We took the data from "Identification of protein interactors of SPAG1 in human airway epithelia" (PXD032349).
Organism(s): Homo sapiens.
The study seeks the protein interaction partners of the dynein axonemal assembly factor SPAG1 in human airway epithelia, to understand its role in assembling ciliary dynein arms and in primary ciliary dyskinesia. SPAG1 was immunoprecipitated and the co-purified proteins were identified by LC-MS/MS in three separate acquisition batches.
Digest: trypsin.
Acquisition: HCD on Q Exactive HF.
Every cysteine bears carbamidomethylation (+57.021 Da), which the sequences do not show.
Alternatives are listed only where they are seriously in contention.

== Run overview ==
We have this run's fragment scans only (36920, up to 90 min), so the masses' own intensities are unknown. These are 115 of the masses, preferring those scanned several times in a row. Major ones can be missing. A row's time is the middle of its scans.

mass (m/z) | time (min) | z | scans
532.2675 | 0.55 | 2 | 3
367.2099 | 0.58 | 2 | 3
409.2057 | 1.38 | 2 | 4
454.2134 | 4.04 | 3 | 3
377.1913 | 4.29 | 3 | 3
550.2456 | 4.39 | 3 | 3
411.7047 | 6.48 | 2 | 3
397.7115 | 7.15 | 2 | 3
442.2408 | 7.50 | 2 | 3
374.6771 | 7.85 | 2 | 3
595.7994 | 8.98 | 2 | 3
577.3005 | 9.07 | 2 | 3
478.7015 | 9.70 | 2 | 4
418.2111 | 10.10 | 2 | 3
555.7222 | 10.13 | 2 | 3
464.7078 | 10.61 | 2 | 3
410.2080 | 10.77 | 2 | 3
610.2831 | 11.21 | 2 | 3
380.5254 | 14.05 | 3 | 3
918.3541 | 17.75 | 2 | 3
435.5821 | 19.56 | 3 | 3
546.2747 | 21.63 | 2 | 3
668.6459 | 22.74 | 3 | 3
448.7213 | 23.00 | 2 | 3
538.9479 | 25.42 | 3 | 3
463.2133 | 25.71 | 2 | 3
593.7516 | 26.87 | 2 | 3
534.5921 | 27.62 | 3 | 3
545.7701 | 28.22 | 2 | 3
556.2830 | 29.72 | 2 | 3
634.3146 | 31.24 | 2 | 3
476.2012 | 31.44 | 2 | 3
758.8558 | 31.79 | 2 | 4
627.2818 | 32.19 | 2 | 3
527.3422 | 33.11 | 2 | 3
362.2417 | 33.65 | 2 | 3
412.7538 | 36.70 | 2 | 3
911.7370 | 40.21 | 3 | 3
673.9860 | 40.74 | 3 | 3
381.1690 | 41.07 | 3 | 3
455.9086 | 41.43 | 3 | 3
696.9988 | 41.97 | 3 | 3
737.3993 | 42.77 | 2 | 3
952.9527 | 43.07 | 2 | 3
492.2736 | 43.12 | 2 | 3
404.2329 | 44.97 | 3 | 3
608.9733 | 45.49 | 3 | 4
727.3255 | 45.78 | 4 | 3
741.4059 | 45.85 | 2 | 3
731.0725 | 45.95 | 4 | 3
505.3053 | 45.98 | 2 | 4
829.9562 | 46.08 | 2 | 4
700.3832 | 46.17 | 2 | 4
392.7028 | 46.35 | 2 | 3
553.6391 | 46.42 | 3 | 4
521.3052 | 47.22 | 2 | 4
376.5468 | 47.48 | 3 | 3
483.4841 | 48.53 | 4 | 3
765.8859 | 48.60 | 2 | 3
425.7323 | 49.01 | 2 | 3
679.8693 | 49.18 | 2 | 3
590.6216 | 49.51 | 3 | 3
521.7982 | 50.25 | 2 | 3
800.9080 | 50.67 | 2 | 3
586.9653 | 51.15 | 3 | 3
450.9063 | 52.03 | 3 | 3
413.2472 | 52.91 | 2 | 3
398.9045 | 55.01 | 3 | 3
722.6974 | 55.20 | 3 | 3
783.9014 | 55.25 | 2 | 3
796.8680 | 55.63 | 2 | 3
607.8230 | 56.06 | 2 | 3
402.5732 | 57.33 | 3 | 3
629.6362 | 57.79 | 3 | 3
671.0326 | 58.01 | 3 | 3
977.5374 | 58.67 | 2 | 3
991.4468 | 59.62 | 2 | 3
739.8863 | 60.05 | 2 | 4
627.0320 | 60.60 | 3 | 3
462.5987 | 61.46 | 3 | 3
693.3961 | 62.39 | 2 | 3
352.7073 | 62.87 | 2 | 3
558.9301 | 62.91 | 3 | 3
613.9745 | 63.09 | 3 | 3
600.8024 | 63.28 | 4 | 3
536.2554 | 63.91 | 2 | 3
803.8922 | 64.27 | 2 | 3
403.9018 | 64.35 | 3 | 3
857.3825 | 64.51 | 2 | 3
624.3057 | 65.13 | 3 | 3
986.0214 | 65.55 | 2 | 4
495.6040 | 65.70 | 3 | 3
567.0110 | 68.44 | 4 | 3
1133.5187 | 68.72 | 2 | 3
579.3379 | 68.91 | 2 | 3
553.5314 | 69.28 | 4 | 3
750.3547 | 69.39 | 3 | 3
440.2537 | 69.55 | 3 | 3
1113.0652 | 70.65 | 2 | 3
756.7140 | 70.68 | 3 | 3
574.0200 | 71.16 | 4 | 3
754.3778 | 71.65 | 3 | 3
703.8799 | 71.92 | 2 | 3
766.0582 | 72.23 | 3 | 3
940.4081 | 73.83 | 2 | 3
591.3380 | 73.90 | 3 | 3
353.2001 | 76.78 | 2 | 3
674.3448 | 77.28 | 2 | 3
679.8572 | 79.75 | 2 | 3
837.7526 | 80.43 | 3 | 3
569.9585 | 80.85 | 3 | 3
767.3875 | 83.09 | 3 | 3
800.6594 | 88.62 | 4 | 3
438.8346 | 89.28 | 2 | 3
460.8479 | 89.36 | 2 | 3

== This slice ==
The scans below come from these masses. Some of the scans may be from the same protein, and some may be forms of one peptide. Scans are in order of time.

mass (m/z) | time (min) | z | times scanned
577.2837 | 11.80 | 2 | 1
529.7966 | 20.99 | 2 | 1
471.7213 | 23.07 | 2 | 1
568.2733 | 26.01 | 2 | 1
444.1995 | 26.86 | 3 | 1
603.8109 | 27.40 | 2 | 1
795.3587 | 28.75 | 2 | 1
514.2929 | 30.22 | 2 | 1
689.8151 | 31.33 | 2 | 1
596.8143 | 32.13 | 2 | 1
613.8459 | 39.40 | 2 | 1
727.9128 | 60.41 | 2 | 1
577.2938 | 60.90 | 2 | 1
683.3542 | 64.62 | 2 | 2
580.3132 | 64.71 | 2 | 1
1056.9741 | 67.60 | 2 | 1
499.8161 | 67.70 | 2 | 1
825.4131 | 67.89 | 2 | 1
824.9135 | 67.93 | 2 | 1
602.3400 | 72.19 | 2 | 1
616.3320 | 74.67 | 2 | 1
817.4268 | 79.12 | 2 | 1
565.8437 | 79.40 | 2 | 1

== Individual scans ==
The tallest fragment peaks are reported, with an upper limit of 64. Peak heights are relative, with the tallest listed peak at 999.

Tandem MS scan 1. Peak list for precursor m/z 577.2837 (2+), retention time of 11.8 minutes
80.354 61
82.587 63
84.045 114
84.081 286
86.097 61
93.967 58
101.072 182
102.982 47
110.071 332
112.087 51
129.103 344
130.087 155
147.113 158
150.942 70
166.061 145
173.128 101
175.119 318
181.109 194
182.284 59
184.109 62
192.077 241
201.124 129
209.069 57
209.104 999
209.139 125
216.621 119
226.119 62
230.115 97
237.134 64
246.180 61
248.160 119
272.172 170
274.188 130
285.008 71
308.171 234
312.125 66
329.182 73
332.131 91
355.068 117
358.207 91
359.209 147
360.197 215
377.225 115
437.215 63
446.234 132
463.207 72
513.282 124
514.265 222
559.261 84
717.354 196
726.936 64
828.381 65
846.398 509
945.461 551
Candidate: AHVEAAEEAAR (prob. 0.99)
From: E3 ubiquitin-protein ligase TRIM56 (TRIM56, Q9BRZ2)
Peak identities:
* 209.104 = b2
* 945.461 = y9
* 846.398 = y8
* 110.071 = immonium H
* 175.119 = y1
* 308.171 = b3
* 717.354 = y7
* 181.109 = a2
* 446.234 = y4
* 209.139 = int. HV-CO
* 84.045 = immonium E-H2O
* 828.381 = y8-H2O
* 237.134 = int. HV
* 437.215 = b4
* 112.087 = immonium R-NH3

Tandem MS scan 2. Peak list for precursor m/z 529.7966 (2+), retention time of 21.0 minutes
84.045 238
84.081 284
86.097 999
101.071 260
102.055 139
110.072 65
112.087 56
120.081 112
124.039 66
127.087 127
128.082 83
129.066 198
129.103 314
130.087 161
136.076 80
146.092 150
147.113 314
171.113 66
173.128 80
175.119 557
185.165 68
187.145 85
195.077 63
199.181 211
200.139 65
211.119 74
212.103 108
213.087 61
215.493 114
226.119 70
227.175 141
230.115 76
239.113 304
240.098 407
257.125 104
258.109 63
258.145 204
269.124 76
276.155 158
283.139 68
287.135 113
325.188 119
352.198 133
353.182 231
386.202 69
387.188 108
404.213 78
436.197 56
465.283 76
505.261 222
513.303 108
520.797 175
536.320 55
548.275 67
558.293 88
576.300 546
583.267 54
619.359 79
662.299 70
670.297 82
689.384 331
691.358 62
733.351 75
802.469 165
Candidate: QQIIATQEK (prob. 0.99)
From: Rootletin (CROCC, Q5TZA2)
Peak identities:
* 86.097 = immonium L/I
* 576.300 = y5
* 240.098 = b2-NH3
* 689.384 = y6
* 129.103 = y1-H2O
* 147.113 = y1
* 239.113 = b2-H2O
* 84.081 = immonium K-NH3
* 101.071 = a1
* 84.045 = immonium E-H2O
* 353.182 = b3-NH3
* 505.261 = y4
* 199.181 = int. II-CO
* 258.145 = y2-H2O
* 520.797 = parent-H2O++
* 802.469 = y7
* 130.087 = y1-NH3
* 276.155 = y2
* 227.175 = int. II
* 102.055 = immonium E
* 352.198 = b3-H2O
* 212.103 = int. TQ-H2O
* 387.188 = y3-NH3
* 257.125 = b2
* 558.293 = y5-H2O
* 404.213 = y3
* 230.115 = int. TQ
* 465.283 = b4-H2O
* 386.202 = y3-H2O
* 258.109 = int. QE
* 536.320 = b5-H2O

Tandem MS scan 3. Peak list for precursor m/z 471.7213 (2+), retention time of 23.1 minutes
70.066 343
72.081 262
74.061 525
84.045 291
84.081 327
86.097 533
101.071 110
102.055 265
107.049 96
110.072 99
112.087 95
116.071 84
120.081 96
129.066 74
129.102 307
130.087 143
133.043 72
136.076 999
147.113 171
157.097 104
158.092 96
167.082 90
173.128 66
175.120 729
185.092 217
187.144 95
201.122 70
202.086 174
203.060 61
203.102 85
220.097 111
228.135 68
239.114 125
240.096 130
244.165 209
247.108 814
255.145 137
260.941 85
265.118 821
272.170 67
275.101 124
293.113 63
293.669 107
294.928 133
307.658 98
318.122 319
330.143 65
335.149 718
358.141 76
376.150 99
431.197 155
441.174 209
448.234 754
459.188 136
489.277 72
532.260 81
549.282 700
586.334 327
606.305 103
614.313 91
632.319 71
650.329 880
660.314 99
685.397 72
Candidate: EYTTICR (prob. 0.99)
From: Interferon-inducible double-stranded RNA-dependent protein kinase activator A (PRKRA, O75569)
Peak identities:
* 136.076 = immonium Y
* 650.329 = y5
* 265.118 = a2
* 448.234 = y3
* 175.120 = y1
* 335.149 = y2
* 549.282 = y4
* 86.097 = immonium L/I
* 74.061 = immonium T
* 318.122 = y2-NH3
* 84.045 = immonium E-H2O
* 102.055 = a1
* 185.092 = int. TT-H2O
* 275.101 = b2-H2O
* 376.150 = b3-H2O
* 158.092 = y1-NH3
* 112.087 = immonium R-NH3
* 203.102 = int. TT
* 532.260 = y4-NH3
* 133.043 = immonium C(cam)
* 632.319 = y5-H2O
* 293.113 = b2

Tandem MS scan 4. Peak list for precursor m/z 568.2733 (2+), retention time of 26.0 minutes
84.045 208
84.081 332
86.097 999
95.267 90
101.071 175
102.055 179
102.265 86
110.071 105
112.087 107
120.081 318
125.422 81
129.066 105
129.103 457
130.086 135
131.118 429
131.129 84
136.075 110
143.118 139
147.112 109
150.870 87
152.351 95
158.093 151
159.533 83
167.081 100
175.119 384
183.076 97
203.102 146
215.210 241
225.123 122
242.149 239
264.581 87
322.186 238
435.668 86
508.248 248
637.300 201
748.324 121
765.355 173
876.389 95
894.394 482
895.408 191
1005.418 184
Candidate: LQEQEGEFR (prob. 0.99)
From: Rootletin (CROCC, Q5TZA2)
Peak identities:
* 86.097 = immonium L/I
* 894.394 = y7
* 175.119 = y1
* 120.081 = immonium F
* 508.248 = y4
* 242.149 = b2
* 322.186 = y2
* 84.045 = immonium E-H2O
* 637.300 = y5
* 1005.418 = y8-NH3
* 102.055 = immonium E
* 101.071 = immonium Q
* 765.355 = y6
* 158.093 = y1-NH3
* 225.123 = b2-NH3
* 748.324 = y6-NH3
* 112.087 = immonium R-NH3
* 876.389 = y7-H2O

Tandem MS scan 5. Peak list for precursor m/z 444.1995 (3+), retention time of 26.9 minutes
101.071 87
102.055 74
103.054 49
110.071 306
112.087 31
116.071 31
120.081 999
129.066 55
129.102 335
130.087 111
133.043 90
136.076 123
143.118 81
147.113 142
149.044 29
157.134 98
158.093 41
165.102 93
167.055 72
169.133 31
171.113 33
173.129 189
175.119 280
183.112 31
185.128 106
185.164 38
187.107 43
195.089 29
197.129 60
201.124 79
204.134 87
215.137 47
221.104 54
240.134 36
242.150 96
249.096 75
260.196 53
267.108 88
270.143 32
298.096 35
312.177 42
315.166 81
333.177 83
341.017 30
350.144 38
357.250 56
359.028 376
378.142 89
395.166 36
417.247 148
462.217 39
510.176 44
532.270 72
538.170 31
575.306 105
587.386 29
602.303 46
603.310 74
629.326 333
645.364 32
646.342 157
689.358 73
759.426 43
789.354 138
Candidate: FQEHCPDLER (prob. 0.99)
From: Periplakin (PPL, O60437)
Peak identities:
* 120.081 = immonium F
* 629.326 = y5
* 110.071 = immonium H
* 175.119 = y1
* 417.247 = y3
* 789.354 = y6
* 133.043 = immonium C(cam)
* 101.071 = immonium Q
* 315.166 = y5++
* 102.055 = immonium E
* 532.270 = y4
* 510.176 = int. HCPD
* 158.093 = y1-NH3
* 395.166 = int. QEH
* 112.087 = immonium R-NH3

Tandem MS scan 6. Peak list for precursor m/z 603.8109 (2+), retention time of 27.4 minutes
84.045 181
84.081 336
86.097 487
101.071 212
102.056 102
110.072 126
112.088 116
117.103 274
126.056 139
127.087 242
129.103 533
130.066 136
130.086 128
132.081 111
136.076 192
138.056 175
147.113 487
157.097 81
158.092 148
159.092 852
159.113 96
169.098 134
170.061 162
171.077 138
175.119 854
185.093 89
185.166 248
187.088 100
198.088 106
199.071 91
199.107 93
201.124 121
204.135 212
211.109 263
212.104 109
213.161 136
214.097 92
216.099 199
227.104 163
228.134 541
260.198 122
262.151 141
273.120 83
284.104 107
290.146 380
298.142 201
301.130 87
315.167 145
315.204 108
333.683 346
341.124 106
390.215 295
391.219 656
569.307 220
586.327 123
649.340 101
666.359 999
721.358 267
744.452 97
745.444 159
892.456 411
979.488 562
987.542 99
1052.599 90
Candidate: VQSPEPPAPER (prob. 0.75)
From: Protein scribble homolog (SCRIB, Q14160), if the peptide is right
Peak identities:
* 666.359 = y6
* 175.119 = y1
* 979.488 = y9
* 228.134 = b2
* 892.456 = y8
* 333.683 = y6++
* 211.109 = b2-NH3
* 569.307 = y5
* 101.071 = immonium Q
* 298.142 = b3-NH3
* 84.045 = immonium E-H2O
* 158.092 = y1-NH3
* 315.167 = b3
* 112.088 = immonium R-NH3
* 102.056 = immonium E

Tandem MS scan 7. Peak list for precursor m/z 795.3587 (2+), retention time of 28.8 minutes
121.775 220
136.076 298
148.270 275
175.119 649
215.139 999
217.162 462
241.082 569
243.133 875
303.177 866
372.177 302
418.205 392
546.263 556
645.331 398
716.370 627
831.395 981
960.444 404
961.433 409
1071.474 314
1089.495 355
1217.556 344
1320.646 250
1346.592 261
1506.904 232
Candidate: LEEEQEDAVQDGAR at M+1 (prob. 0.99)
From: Rootletin (CROCC, Q5TZA2)
Peak identities:
* 215.139 = a2
* 831.395 = y8
* 243.133 = b2
* 303.177 = y3
* 175.119 = y1
* 716.370 = y7
* 546.263 = y5
* 960.444 = y9
* 645.331 = y6
* 418.205 = y4
* 1071.474 = y10-NH3
* 372.177 = b3
* 1346.592 = y12

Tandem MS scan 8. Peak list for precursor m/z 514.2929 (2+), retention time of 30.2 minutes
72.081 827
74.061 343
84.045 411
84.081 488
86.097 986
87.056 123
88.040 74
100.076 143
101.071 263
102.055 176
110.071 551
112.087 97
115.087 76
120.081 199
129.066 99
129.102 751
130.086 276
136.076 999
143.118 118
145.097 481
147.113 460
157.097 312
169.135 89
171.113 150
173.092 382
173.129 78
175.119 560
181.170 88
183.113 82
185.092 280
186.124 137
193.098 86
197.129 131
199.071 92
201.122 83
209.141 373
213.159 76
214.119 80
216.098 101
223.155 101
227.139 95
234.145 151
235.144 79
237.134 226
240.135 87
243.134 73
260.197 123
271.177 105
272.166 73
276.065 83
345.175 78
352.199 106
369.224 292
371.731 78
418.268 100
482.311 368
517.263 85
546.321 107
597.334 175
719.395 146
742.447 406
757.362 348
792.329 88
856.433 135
Candidate: SPTPVQGLTK (prob. 0.98)
From: GAS2-like protein 2 (GAS2L2, Q8NHY3)
Peak identities:
* 86.097 = immonium L/I
* 72.081 = immonium V
* 129.102 = y1-H2O
* 84.081 = immonium K-NH3
* 147.113 = y1
* 84.045 = immonium Q-NH3
* 742.447 = y7
* 74.061 = immonium T
* 157.097 = a2
* 185.092 = b2
* 130.086 = y1-NH3
* 101.071 = immonium Q
* 546.321 = y5
* 418.268 = y4
* 371.731 = y7++

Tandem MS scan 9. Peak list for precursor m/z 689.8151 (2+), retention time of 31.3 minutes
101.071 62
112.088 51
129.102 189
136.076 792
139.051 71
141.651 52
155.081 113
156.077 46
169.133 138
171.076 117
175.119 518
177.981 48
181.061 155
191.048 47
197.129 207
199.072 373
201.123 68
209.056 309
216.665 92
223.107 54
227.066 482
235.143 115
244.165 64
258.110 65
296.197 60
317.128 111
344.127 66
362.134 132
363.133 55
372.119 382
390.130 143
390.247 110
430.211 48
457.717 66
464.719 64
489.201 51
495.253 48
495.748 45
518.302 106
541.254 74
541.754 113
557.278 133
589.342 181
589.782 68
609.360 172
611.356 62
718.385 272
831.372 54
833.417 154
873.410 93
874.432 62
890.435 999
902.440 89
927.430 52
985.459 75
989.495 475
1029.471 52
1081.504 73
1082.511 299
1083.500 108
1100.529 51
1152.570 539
Candidate: no confident match

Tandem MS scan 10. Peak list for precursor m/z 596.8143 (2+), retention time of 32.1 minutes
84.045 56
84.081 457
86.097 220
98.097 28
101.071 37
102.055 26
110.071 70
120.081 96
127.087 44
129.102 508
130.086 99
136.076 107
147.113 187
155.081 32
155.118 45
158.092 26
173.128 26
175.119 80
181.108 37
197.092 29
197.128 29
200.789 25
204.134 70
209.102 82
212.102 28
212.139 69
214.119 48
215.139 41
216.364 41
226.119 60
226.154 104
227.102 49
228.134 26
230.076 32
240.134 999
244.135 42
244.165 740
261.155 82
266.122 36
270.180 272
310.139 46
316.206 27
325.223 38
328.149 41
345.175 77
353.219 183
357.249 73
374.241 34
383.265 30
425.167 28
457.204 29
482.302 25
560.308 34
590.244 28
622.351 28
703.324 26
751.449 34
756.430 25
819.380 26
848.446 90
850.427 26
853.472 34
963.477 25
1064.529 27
Candidate: KTDPETFLNK (prob. 0.99)
From: EF-hand calcium-binding domain-containing protein 7 (EFCAB7, A8K855)
Peak identities:
* 129.102 = y1-H2O
* 84.081 = immonium K-NH3
* 86.097 = immonium L/I
* 147.113 = y1
* 130.086 = y1-NH3
* 120.081 = immonium F
* 848.446 = y7
* 261.155 = y2
* 345.175 = b3
* 212.139 = b2-H2O
* 84.045 = immonium E-H2O
* 328.149 = b3-NH3
* 374.241 = y3
* 622.351 = y5
* 1064.529 = y9
* 102.055 = immonium E
* 819.380 = b7
* 963.477 = y8

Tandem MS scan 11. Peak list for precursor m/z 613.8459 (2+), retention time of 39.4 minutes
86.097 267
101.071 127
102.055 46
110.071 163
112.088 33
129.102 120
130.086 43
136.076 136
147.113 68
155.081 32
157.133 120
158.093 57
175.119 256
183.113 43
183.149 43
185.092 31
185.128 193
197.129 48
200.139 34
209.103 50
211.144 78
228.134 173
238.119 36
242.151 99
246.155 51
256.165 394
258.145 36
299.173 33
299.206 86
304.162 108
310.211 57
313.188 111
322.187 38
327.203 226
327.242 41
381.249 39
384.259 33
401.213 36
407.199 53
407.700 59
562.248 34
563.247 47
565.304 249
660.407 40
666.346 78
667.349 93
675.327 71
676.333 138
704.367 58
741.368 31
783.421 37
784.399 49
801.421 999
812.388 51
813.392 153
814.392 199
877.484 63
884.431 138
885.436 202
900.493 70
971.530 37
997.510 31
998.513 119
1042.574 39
Candidate: ALAAVPSAGSVQR (prob. 0.99)
From: Protein scribble homolog (SCRIB, Q14160)
Peak identities:
* 801.421 = y8
* 256.165 = b3
* 86.097 = immonium L/I
* 175.119 = y1
* 327.203 = b4
* 185.128 = b2
* 101.071 = immonium Q
* 157.133 = a2
* 242.151 = int. AAV
* 299.206 = a4
* 900.493 = y9
* 704.367 = y7
* 158.093 = y1-NH3
* 784.399 = y8-NH3
* 197.129 = int. VP
* 1042.574 = y11
* 783.421 = y8-H2O
* 971.530 = y10
* 401.213 = y8++
* 112.088 = immonium R-NH3
* 185.092 = int. PS
Likely interfering peptide: AGVLAHLEEER (2+), giving b3 228.134, y2 304.162, y4 562.248, y5 675.327, y6 812.388

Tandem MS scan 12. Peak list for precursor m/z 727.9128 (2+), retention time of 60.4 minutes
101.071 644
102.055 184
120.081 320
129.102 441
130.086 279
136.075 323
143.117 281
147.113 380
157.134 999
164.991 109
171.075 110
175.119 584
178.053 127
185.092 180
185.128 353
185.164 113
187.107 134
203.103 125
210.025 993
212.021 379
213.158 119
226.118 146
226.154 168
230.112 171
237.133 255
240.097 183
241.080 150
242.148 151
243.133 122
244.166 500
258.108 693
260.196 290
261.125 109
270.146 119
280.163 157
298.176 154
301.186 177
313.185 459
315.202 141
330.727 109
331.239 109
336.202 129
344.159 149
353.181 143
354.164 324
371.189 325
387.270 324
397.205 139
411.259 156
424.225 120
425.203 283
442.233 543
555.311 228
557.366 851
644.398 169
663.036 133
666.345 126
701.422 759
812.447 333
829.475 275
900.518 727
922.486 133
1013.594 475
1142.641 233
Candidate: AIQELAQGSPSLLK (prob. 0.99)
From: GAS2-like protein 2 (GAS2L2, Q8NHY3)
Peak identities:
* 157.134 = a2
* 557.366 = y5
* 701.422 = y7
* 900.518 = y9
* 258.108 = int. QE
* 101.071 = immonium Q
* 442.233 = b4
* 1013.594 = y10
* 313.185 = b3
* 129.102 = y1-H2O
* 147.113 = y1
* 185.128 = b2
* 812.447 = y8-NH3
* 371.189 = int. IQE
* 260.196 = y2
* 425.203 = b4-NH3
* 130.086 = y1-NH3
* 829.475 = y8
* 1142.641 = y11
* 555.311 = b5
* 102.055 = immonium E
* 240.097 = int. QE-H2O
* 185.092 = int. SP
* 230.112 = int. QE-CO
* 644.398 = y6
* 280.163 = int. PSL-H2O
* 411.259 = int. PSLL
* 298.176 = int. PSL
* 242.148 = int. IQ
* 353.181 = int. IQE-H2O
* 243.133 = int. EL

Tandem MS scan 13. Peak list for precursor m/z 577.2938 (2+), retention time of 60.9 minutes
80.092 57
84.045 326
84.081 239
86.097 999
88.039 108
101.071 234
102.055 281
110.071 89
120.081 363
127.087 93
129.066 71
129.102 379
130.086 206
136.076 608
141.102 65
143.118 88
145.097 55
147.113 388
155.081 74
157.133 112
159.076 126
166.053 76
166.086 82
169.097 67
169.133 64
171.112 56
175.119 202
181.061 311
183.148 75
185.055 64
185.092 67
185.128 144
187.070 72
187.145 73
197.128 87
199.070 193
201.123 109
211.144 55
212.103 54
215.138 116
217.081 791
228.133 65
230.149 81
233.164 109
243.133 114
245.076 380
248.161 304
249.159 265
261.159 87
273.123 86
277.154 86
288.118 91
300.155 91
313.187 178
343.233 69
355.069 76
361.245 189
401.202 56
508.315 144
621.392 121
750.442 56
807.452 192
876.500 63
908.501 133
Candidate: DETGELFLTK at M+1 (prob. 0.99)
From: EF-hand calcium-binding domain-containing protein 7 (EFCAB7, A8K855)
Peak identities:
* 86.097 = immonium L/I
* 217.081 = a2
* 147.113 = y1
* 245.076 = b2
* 129.102 = y1-H2O
* 120.081 = immonium F
* 84.045 = immonium E-H2O
* 248.161 = y2
* 102.055 = immonium E
* 84.081 = immonium K-NH3
* 130.086 = y1-NH3
* 807.452 = y7
* 361.245 = y3
* 508.315 = y4
* 908.501 = y8
* 159.076 = int. TG
* 621.392 = y5
* 215.138 = int. LT
* 243.133 = int. EL
* 233.164 = int. LF-CO
* 88.039 = a1
* 288.118 = int. ETG
* 300.155 = int. GEL
* 261.159 = int. LF
* 197.128 = int. LT-H2O
* 230.149 = y2-H2O
* 187.145 = int. LT-CO
* 187.070 = int. GE
* 343.233 = y3-H2O
* 750.442 = y6
* 401.202 = int. TGEL

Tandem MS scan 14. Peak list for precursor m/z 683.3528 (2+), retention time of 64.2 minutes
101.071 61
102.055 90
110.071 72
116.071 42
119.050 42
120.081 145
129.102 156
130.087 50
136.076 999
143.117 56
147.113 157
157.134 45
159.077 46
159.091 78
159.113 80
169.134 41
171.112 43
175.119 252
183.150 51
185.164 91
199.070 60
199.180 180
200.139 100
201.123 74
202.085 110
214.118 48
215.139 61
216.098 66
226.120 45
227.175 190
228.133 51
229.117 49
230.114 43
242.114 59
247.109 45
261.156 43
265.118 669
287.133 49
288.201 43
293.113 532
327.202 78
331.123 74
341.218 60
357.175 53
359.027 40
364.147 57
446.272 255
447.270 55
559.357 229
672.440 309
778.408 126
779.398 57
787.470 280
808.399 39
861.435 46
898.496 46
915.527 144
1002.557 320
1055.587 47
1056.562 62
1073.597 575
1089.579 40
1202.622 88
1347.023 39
Candidate: YEASQDLLGTLR (prob. 0.99)
From: Rootletin (CROCC, Q5TZA2) (or a close relative)
Peak identities:
* 136.076 = immonium Y
* 265.118 = a2
* 1073.597 = y10
* 293.113 = b2
* 1002.557 = y9
* 672.440 = y6
* 787.470 = y7
* 446.272 = y4
* 175.119 = y1
* 559.357 = y5
* 227.175 = int. LL
* 199.180 = int. LL-CO
* 915.527 = y8
* 102.055 = immonium E
* 201.123 = int. DL-CO
* 331.123 = int. SQD
* 216.098 = int. SQ
* 1056.562 = y10-NH3
* 215.139 = int. TL
* 101.071 = immonium Q
* 364.147 = b3
* 143.117 = int. LG-CO
* 357.175 = int. QDL
* 287.133 = int. ASQ
* 229.117 = int. DL
* 1055.587 = y10-H2O
* 898.496 = y8-NH3
* 159.077 = int. AS
* 288.201 = y2
* 171.112 = int. LG

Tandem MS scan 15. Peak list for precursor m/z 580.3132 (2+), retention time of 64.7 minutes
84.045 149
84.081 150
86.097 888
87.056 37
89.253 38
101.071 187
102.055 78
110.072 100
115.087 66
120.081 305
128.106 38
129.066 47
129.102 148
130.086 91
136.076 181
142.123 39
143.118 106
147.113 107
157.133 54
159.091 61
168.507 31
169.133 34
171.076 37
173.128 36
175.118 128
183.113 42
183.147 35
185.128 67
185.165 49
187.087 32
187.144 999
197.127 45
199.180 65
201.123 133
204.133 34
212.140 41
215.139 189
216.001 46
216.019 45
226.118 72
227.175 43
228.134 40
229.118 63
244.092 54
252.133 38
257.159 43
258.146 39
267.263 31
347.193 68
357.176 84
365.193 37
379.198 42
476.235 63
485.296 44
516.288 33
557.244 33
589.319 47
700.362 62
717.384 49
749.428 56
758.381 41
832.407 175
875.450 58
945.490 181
Candidate: TILDQLEAEK (prob. 0.99)
From: Thioredoxin domain-containing protein 6 (NME9, Q86XW9)
Peak identities:
* 187.144 = a2
* 86.097 = immonium L/I
* 215.139 = b2
* 101.071 = immonium Q
* 945.490 = y8
* 832.407 = y7
* 84.081 = immonium K-NH3
* 84.045 = immonium E-H2O
* 129.102 = y1-H2O
* 201.123 = int. LD-CO
* 147.113 = y1
* 130.086 = y1-NH3
* 357.176 = int. LDQ
* 102.055 = immonium E
* 347.193 = y3
* 199.180 = int. IL-CO
* 476.235 = y4
* 229.118 = int. LD
* 244.092 = int. DQ
* 717.384 = y6
* 589.319 = y5
* 197.127 = b2-H2O
* 227.175 = int. IL
* 258.146 = y2-H2O

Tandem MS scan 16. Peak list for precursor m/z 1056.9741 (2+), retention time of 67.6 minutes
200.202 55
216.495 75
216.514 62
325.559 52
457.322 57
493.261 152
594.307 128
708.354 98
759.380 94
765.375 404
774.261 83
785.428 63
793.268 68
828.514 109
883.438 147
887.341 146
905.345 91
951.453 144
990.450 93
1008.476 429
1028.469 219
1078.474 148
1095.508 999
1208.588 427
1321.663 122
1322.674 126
Candidate: not identified

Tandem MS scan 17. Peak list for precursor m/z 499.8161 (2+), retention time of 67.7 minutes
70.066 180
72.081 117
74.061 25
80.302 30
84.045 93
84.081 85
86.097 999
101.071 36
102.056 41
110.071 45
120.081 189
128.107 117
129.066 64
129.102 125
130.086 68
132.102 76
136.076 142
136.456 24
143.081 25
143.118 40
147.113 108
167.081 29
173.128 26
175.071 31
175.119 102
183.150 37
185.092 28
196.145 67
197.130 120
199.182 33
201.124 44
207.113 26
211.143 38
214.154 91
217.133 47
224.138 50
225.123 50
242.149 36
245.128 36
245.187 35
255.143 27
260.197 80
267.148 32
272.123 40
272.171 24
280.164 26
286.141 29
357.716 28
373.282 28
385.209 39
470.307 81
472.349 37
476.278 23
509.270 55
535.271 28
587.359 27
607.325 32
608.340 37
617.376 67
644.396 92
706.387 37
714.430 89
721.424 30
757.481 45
Candidate: QILGDVLLK (prob. 0.99)
From: Nephrocystin-1 (NPHP1, O15259)
Peak identities:
* 86.097 = immonium L/I
* 129.102 = y1-H2O
* 72.081 = immonium V
* 147.113 = y1
* 84.045 = immonium Q-NH3
* 644.396 = y6
* 214.154 = a2
* 84.081 = immonium K-NH3
* 260.197 = y2
* 130.086 = y1-NH3
* 509.270 = b5-H2O
* 225.123 = b2-NH3
* 224.138 = b2-H2O
* 757.481 = y7
* 272.123 = int. GDV
* 385.209 = int. LGDV
* 472.349 = y4
* 608.340 = b6-H2O
* 101.071 = a1
* 242.149 = b2
* 721.424 = b7-H2O
* 373.282 = y3
Likely interfering peptide: GDLPFVVPR (2+), giving y1 175.119, y2 272.171, b3 286.141, y4 470.307, y5 617.376, y6 714.430

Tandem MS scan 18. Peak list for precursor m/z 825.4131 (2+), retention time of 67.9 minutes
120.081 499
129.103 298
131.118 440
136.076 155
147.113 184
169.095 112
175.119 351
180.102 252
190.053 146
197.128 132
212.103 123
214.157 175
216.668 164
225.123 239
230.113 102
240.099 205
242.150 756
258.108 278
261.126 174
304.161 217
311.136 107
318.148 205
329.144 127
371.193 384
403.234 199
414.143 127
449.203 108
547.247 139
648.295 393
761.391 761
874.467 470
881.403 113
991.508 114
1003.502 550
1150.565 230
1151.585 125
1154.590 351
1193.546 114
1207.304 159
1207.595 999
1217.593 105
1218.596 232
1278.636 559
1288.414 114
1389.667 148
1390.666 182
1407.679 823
Candidate: IQEAGFEILTNEER at M+1 (prob. 0.99)
From: Thioredoxin domain-containing protein 6 (NME9, Q86XW9)
Peak identities:
* 1207.595 = y10
* 1407.679 = y12
* 242.150 = b2
* 1278.636 = y11
* 1003.502 = y8
* 120.081 = immonium F
* 874.467 = y7
* 648.295 = y5
* 371.193 = b3
* 175.119 = y1
* 258.108 = int. QE
* 225.123 = b2-NH3
* 1150.565 = y9
* 304.161 = y2
* 240.099 = int. QE-H2O
* 1390.666 = y12-NH3
* 214.157 = a2
* 1389.667 = y12-H2O
* 547.247 = y4
* 329.144 = int. QEA
* 311.136 = int. QEA-H2O
* 230.113 = int. QE-CO

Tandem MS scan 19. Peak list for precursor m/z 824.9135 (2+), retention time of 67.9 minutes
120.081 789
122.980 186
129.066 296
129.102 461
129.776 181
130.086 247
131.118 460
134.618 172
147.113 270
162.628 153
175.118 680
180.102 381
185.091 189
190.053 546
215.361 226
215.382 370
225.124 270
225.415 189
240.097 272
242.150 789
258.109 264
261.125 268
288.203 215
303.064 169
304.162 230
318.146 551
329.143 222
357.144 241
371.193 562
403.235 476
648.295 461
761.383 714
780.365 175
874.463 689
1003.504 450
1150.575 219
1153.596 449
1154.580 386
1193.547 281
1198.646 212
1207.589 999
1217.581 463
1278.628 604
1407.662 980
Candidate: IQEAGFEILTNEER (prob. 0.99)
From: Thioredoxin domain-containing protein 6 (NME9, Q86XW9)
Peak identities:
* 1207.589 = y10
* 1407.662 = y12
* 120.081 = immonium F
* 242.150 = b2
* 761.383 = y6
* 874.463 = y7
* 175.118 = y1
* 1278.628 = y11
* 371.193 = b3
* 648.295 = y5
* 1003.504 = y8
* 129.066 = int. AG
* 240.097 = int. QE-H2O
* 225.124 = b2-NH3
* 258.109 = int. QE
* 304.162 = y2
* 329.143 = int. QEA
* 1150.575 = y9

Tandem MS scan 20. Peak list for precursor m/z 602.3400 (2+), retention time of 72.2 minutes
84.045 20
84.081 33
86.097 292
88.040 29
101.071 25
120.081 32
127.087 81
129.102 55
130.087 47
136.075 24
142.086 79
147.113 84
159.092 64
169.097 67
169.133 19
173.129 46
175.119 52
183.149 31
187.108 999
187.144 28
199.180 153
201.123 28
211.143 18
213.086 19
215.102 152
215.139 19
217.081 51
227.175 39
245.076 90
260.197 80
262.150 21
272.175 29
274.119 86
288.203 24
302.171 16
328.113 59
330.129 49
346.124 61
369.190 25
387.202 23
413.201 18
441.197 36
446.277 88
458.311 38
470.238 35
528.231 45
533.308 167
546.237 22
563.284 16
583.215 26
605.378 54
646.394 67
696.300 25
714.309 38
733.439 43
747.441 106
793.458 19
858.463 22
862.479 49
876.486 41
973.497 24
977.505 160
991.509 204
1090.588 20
Candidate: LLDEQFAVLR (prob. 0.99)
From: Huntingtin-interacting protein 1-related protein (HIP1R, O75146)
Peak identities:
* 86.097 = immonium L/I
* 977.505 = y8
* 199.180 = a2
* 605.378 = y5
* 175.119 = y1
* 862.479 = y7
* 733.439 = y6
* 227.175 = b2
* 458.311 = y4
* 120.081 = immonium F
* 88.040 = immonium D
* 101.071 = immonium Q
* 288.203 = y2
* 84.045 = immonium E-H2O
* 1090.588 = y9
Likely interfering peptide: DVDETISWIK (2+), giving y1 147.113, b2 215.102, y2 260.197, b3 330.129, y3 446.277, y4 533.308, y5 646.394, y6 747.441, y7 876.486, y8 991.509

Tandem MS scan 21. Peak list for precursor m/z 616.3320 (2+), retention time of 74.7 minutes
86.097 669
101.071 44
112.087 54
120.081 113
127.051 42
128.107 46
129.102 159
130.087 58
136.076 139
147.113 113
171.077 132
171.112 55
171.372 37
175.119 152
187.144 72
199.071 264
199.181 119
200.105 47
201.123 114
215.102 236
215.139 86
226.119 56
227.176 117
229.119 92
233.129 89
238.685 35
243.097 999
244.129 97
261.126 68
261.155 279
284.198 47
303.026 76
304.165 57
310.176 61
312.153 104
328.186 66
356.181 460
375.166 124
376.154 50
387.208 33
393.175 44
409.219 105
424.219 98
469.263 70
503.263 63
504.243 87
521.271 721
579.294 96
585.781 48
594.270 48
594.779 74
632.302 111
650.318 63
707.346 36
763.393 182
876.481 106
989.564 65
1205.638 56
Candidate: unassigned

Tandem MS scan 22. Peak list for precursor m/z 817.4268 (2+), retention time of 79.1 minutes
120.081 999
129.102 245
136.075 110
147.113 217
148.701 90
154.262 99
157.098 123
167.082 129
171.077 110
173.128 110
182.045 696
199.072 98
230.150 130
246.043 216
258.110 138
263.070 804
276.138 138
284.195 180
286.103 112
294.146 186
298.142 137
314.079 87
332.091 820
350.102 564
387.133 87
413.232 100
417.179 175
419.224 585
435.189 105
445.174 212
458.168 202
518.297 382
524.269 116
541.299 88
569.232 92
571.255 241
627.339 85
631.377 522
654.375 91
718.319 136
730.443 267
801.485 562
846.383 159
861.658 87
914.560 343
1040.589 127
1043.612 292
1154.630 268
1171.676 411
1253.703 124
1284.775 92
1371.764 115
Candidate: DM[Oxidation]SIQELAVLVSGQK (prob. 0.99)
From: Periplakin (PPL, O60437)
Peak identities:
* 332.091 = b3-H2O
* 263.070 = b2
* 419.224 = y4
* 350.102 = b3
* 801.485 = y8
* 631.377 = y6
* 1171.676 = y11
* 518.297 = y5
* 914.560 = y9
* 1043.612 = y10
* 1154.630 = y11-NH3
* 730.443 = y7
* 129.102 = y1-H2O
* 147.113 = y1
* 445.174 = b4-H2O
* 284.195 = int. LAV
* 258.110 = int. QE
* 1371.764 = y13
* 286.103 = b3-CH4SO
* 199.072 = b2-CH4SO
* 1284.775 = y12

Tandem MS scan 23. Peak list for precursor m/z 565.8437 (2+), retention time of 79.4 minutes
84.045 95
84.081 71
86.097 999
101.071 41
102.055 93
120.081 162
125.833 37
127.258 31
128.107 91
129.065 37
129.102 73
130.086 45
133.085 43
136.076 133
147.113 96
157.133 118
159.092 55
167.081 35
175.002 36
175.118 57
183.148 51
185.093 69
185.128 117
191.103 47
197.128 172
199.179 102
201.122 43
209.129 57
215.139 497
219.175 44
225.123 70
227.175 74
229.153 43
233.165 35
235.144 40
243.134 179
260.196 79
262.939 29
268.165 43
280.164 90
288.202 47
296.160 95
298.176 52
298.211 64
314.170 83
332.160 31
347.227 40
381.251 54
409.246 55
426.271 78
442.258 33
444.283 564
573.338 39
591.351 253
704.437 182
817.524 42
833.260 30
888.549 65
Candidate: ELALLFPSLK (prob. 0.99)
From: Thioredoxin domain-containing protein 6 (NME9, Q86XW9)
Peak identities:
* 86.097 = immonium L/I
* 444.283 = y4
* 215.139 = a2
* 591.351 = y5
* 704.437 = y6
* 243.134 = b2
* 120.081 = immonium F
* 157.133 = int. LA-CO
* 185.128 = int. LA
* 199.179 = int. LL-CO
* 147.113 = y1
* 296.160 = b3-H2O
* 84.045 = immonium E-H2O
* 102.055 = a1
* 280.164 = int. PSL-H2O
* 314.170 = b3
* 260.196 = y2
* 426.271 = y4-H2O
* 227.175 = int. LL
* 129.102 = y1-H2O
* 84.081 = immonium K-NH3
* 225.123 = b2-H2O
* 185.093 = int. PS
* 888.549 = y8
* 298.211 = int. LAL
* 409.246 = b4-H2O
* 298.176 = int. PSL
* 130.086 = y1-NH3
* 201.122 = int. SL
* 817.524 = y7
* 347.227 = y3
* 573.338 = y5-H2O
* 167.081 = int. PS-H2O
* 332.160 = int. FPS

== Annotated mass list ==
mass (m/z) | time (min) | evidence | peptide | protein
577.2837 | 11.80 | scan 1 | AHVEAAEEAAR | TRIM56
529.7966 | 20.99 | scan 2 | QQIIATQEK | CROCC
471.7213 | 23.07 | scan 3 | EYTTICR | PRKRA
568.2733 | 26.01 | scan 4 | LQEQEGEFR | CROCC
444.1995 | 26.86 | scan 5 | FQEHCPDLER | PPL
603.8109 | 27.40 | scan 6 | VQSPEPPAPER (uncertain) | SCRIB, if the peptide is right
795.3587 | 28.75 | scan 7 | LEEEQEDAVQDGAR at M+1 | CROCC
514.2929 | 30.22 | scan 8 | SPTPVQGLTK | GAS2L2
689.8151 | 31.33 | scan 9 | unknown | -
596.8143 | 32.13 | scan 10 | KTDPETFLNK | EFCAB7
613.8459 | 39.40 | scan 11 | ALAAVPSAGSVQR | SCRIB
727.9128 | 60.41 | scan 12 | AIQELAQGSPSLLK | GAS2L2
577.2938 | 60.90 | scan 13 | DETGELFLTK at M+1 | EFCAB7
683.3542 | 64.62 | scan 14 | YEASQDLLGTLR | CROCC (or a close relative)
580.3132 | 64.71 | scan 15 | TILDQLEAEK | NME9
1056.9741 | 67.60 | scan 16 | unknown | -
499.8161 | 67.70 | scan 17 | QILGDVLLK | NPHP1
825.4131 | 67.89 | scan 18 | IQEAGFEILTNEER at M+1 | NME9
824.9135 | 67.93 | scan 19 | IQEAGFEILTNEER | NME9
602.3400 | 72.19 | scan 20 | LLDEQFAVLR | HIP1R
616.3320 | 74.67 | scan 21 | unknown | -
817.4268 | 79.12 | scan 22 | DM[Oxidation]SIQELAVLVSGQK | PPL
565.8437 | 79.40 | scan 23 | ELALLFPSLK | NME9

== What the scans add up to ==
- Scans 2, 4, 7 and 14: 4 peptides of Rootletin (CROCC, Q5TZA2). These scans cover residues 542-553, 643-656, 953-961 and 1352-1360 of its 2017 residues. 1 of the peptides could also come from a close relative.
- Scans 5 and 22: 2 peptides of Periplakin (PPL, O60437). These scans cover residues 690-699 and 1742-1756 of its 1756 residues.
- Scans 8 and 12: 2 peptides of GAS2-like protein 2 (GAS2L2, Q8NHY3). These scans cover residues 493-502 and 654-667 of its 880 residues.
- Scans 10 and 13: 2 peptides of EF-hand calcium-binding domain-containing protein 7 (EFCAB7, A8K855). These scans cover residues 218-227 and 393-402 of its 629 residues.
- Scans 15, 18, 19 and 23: 3 peptides of Thioredoxin domain-containing protein 6 (NME9, Q86XW9). These scans cover residues 108-117, 182-195 and 290-299 of its 330 residues.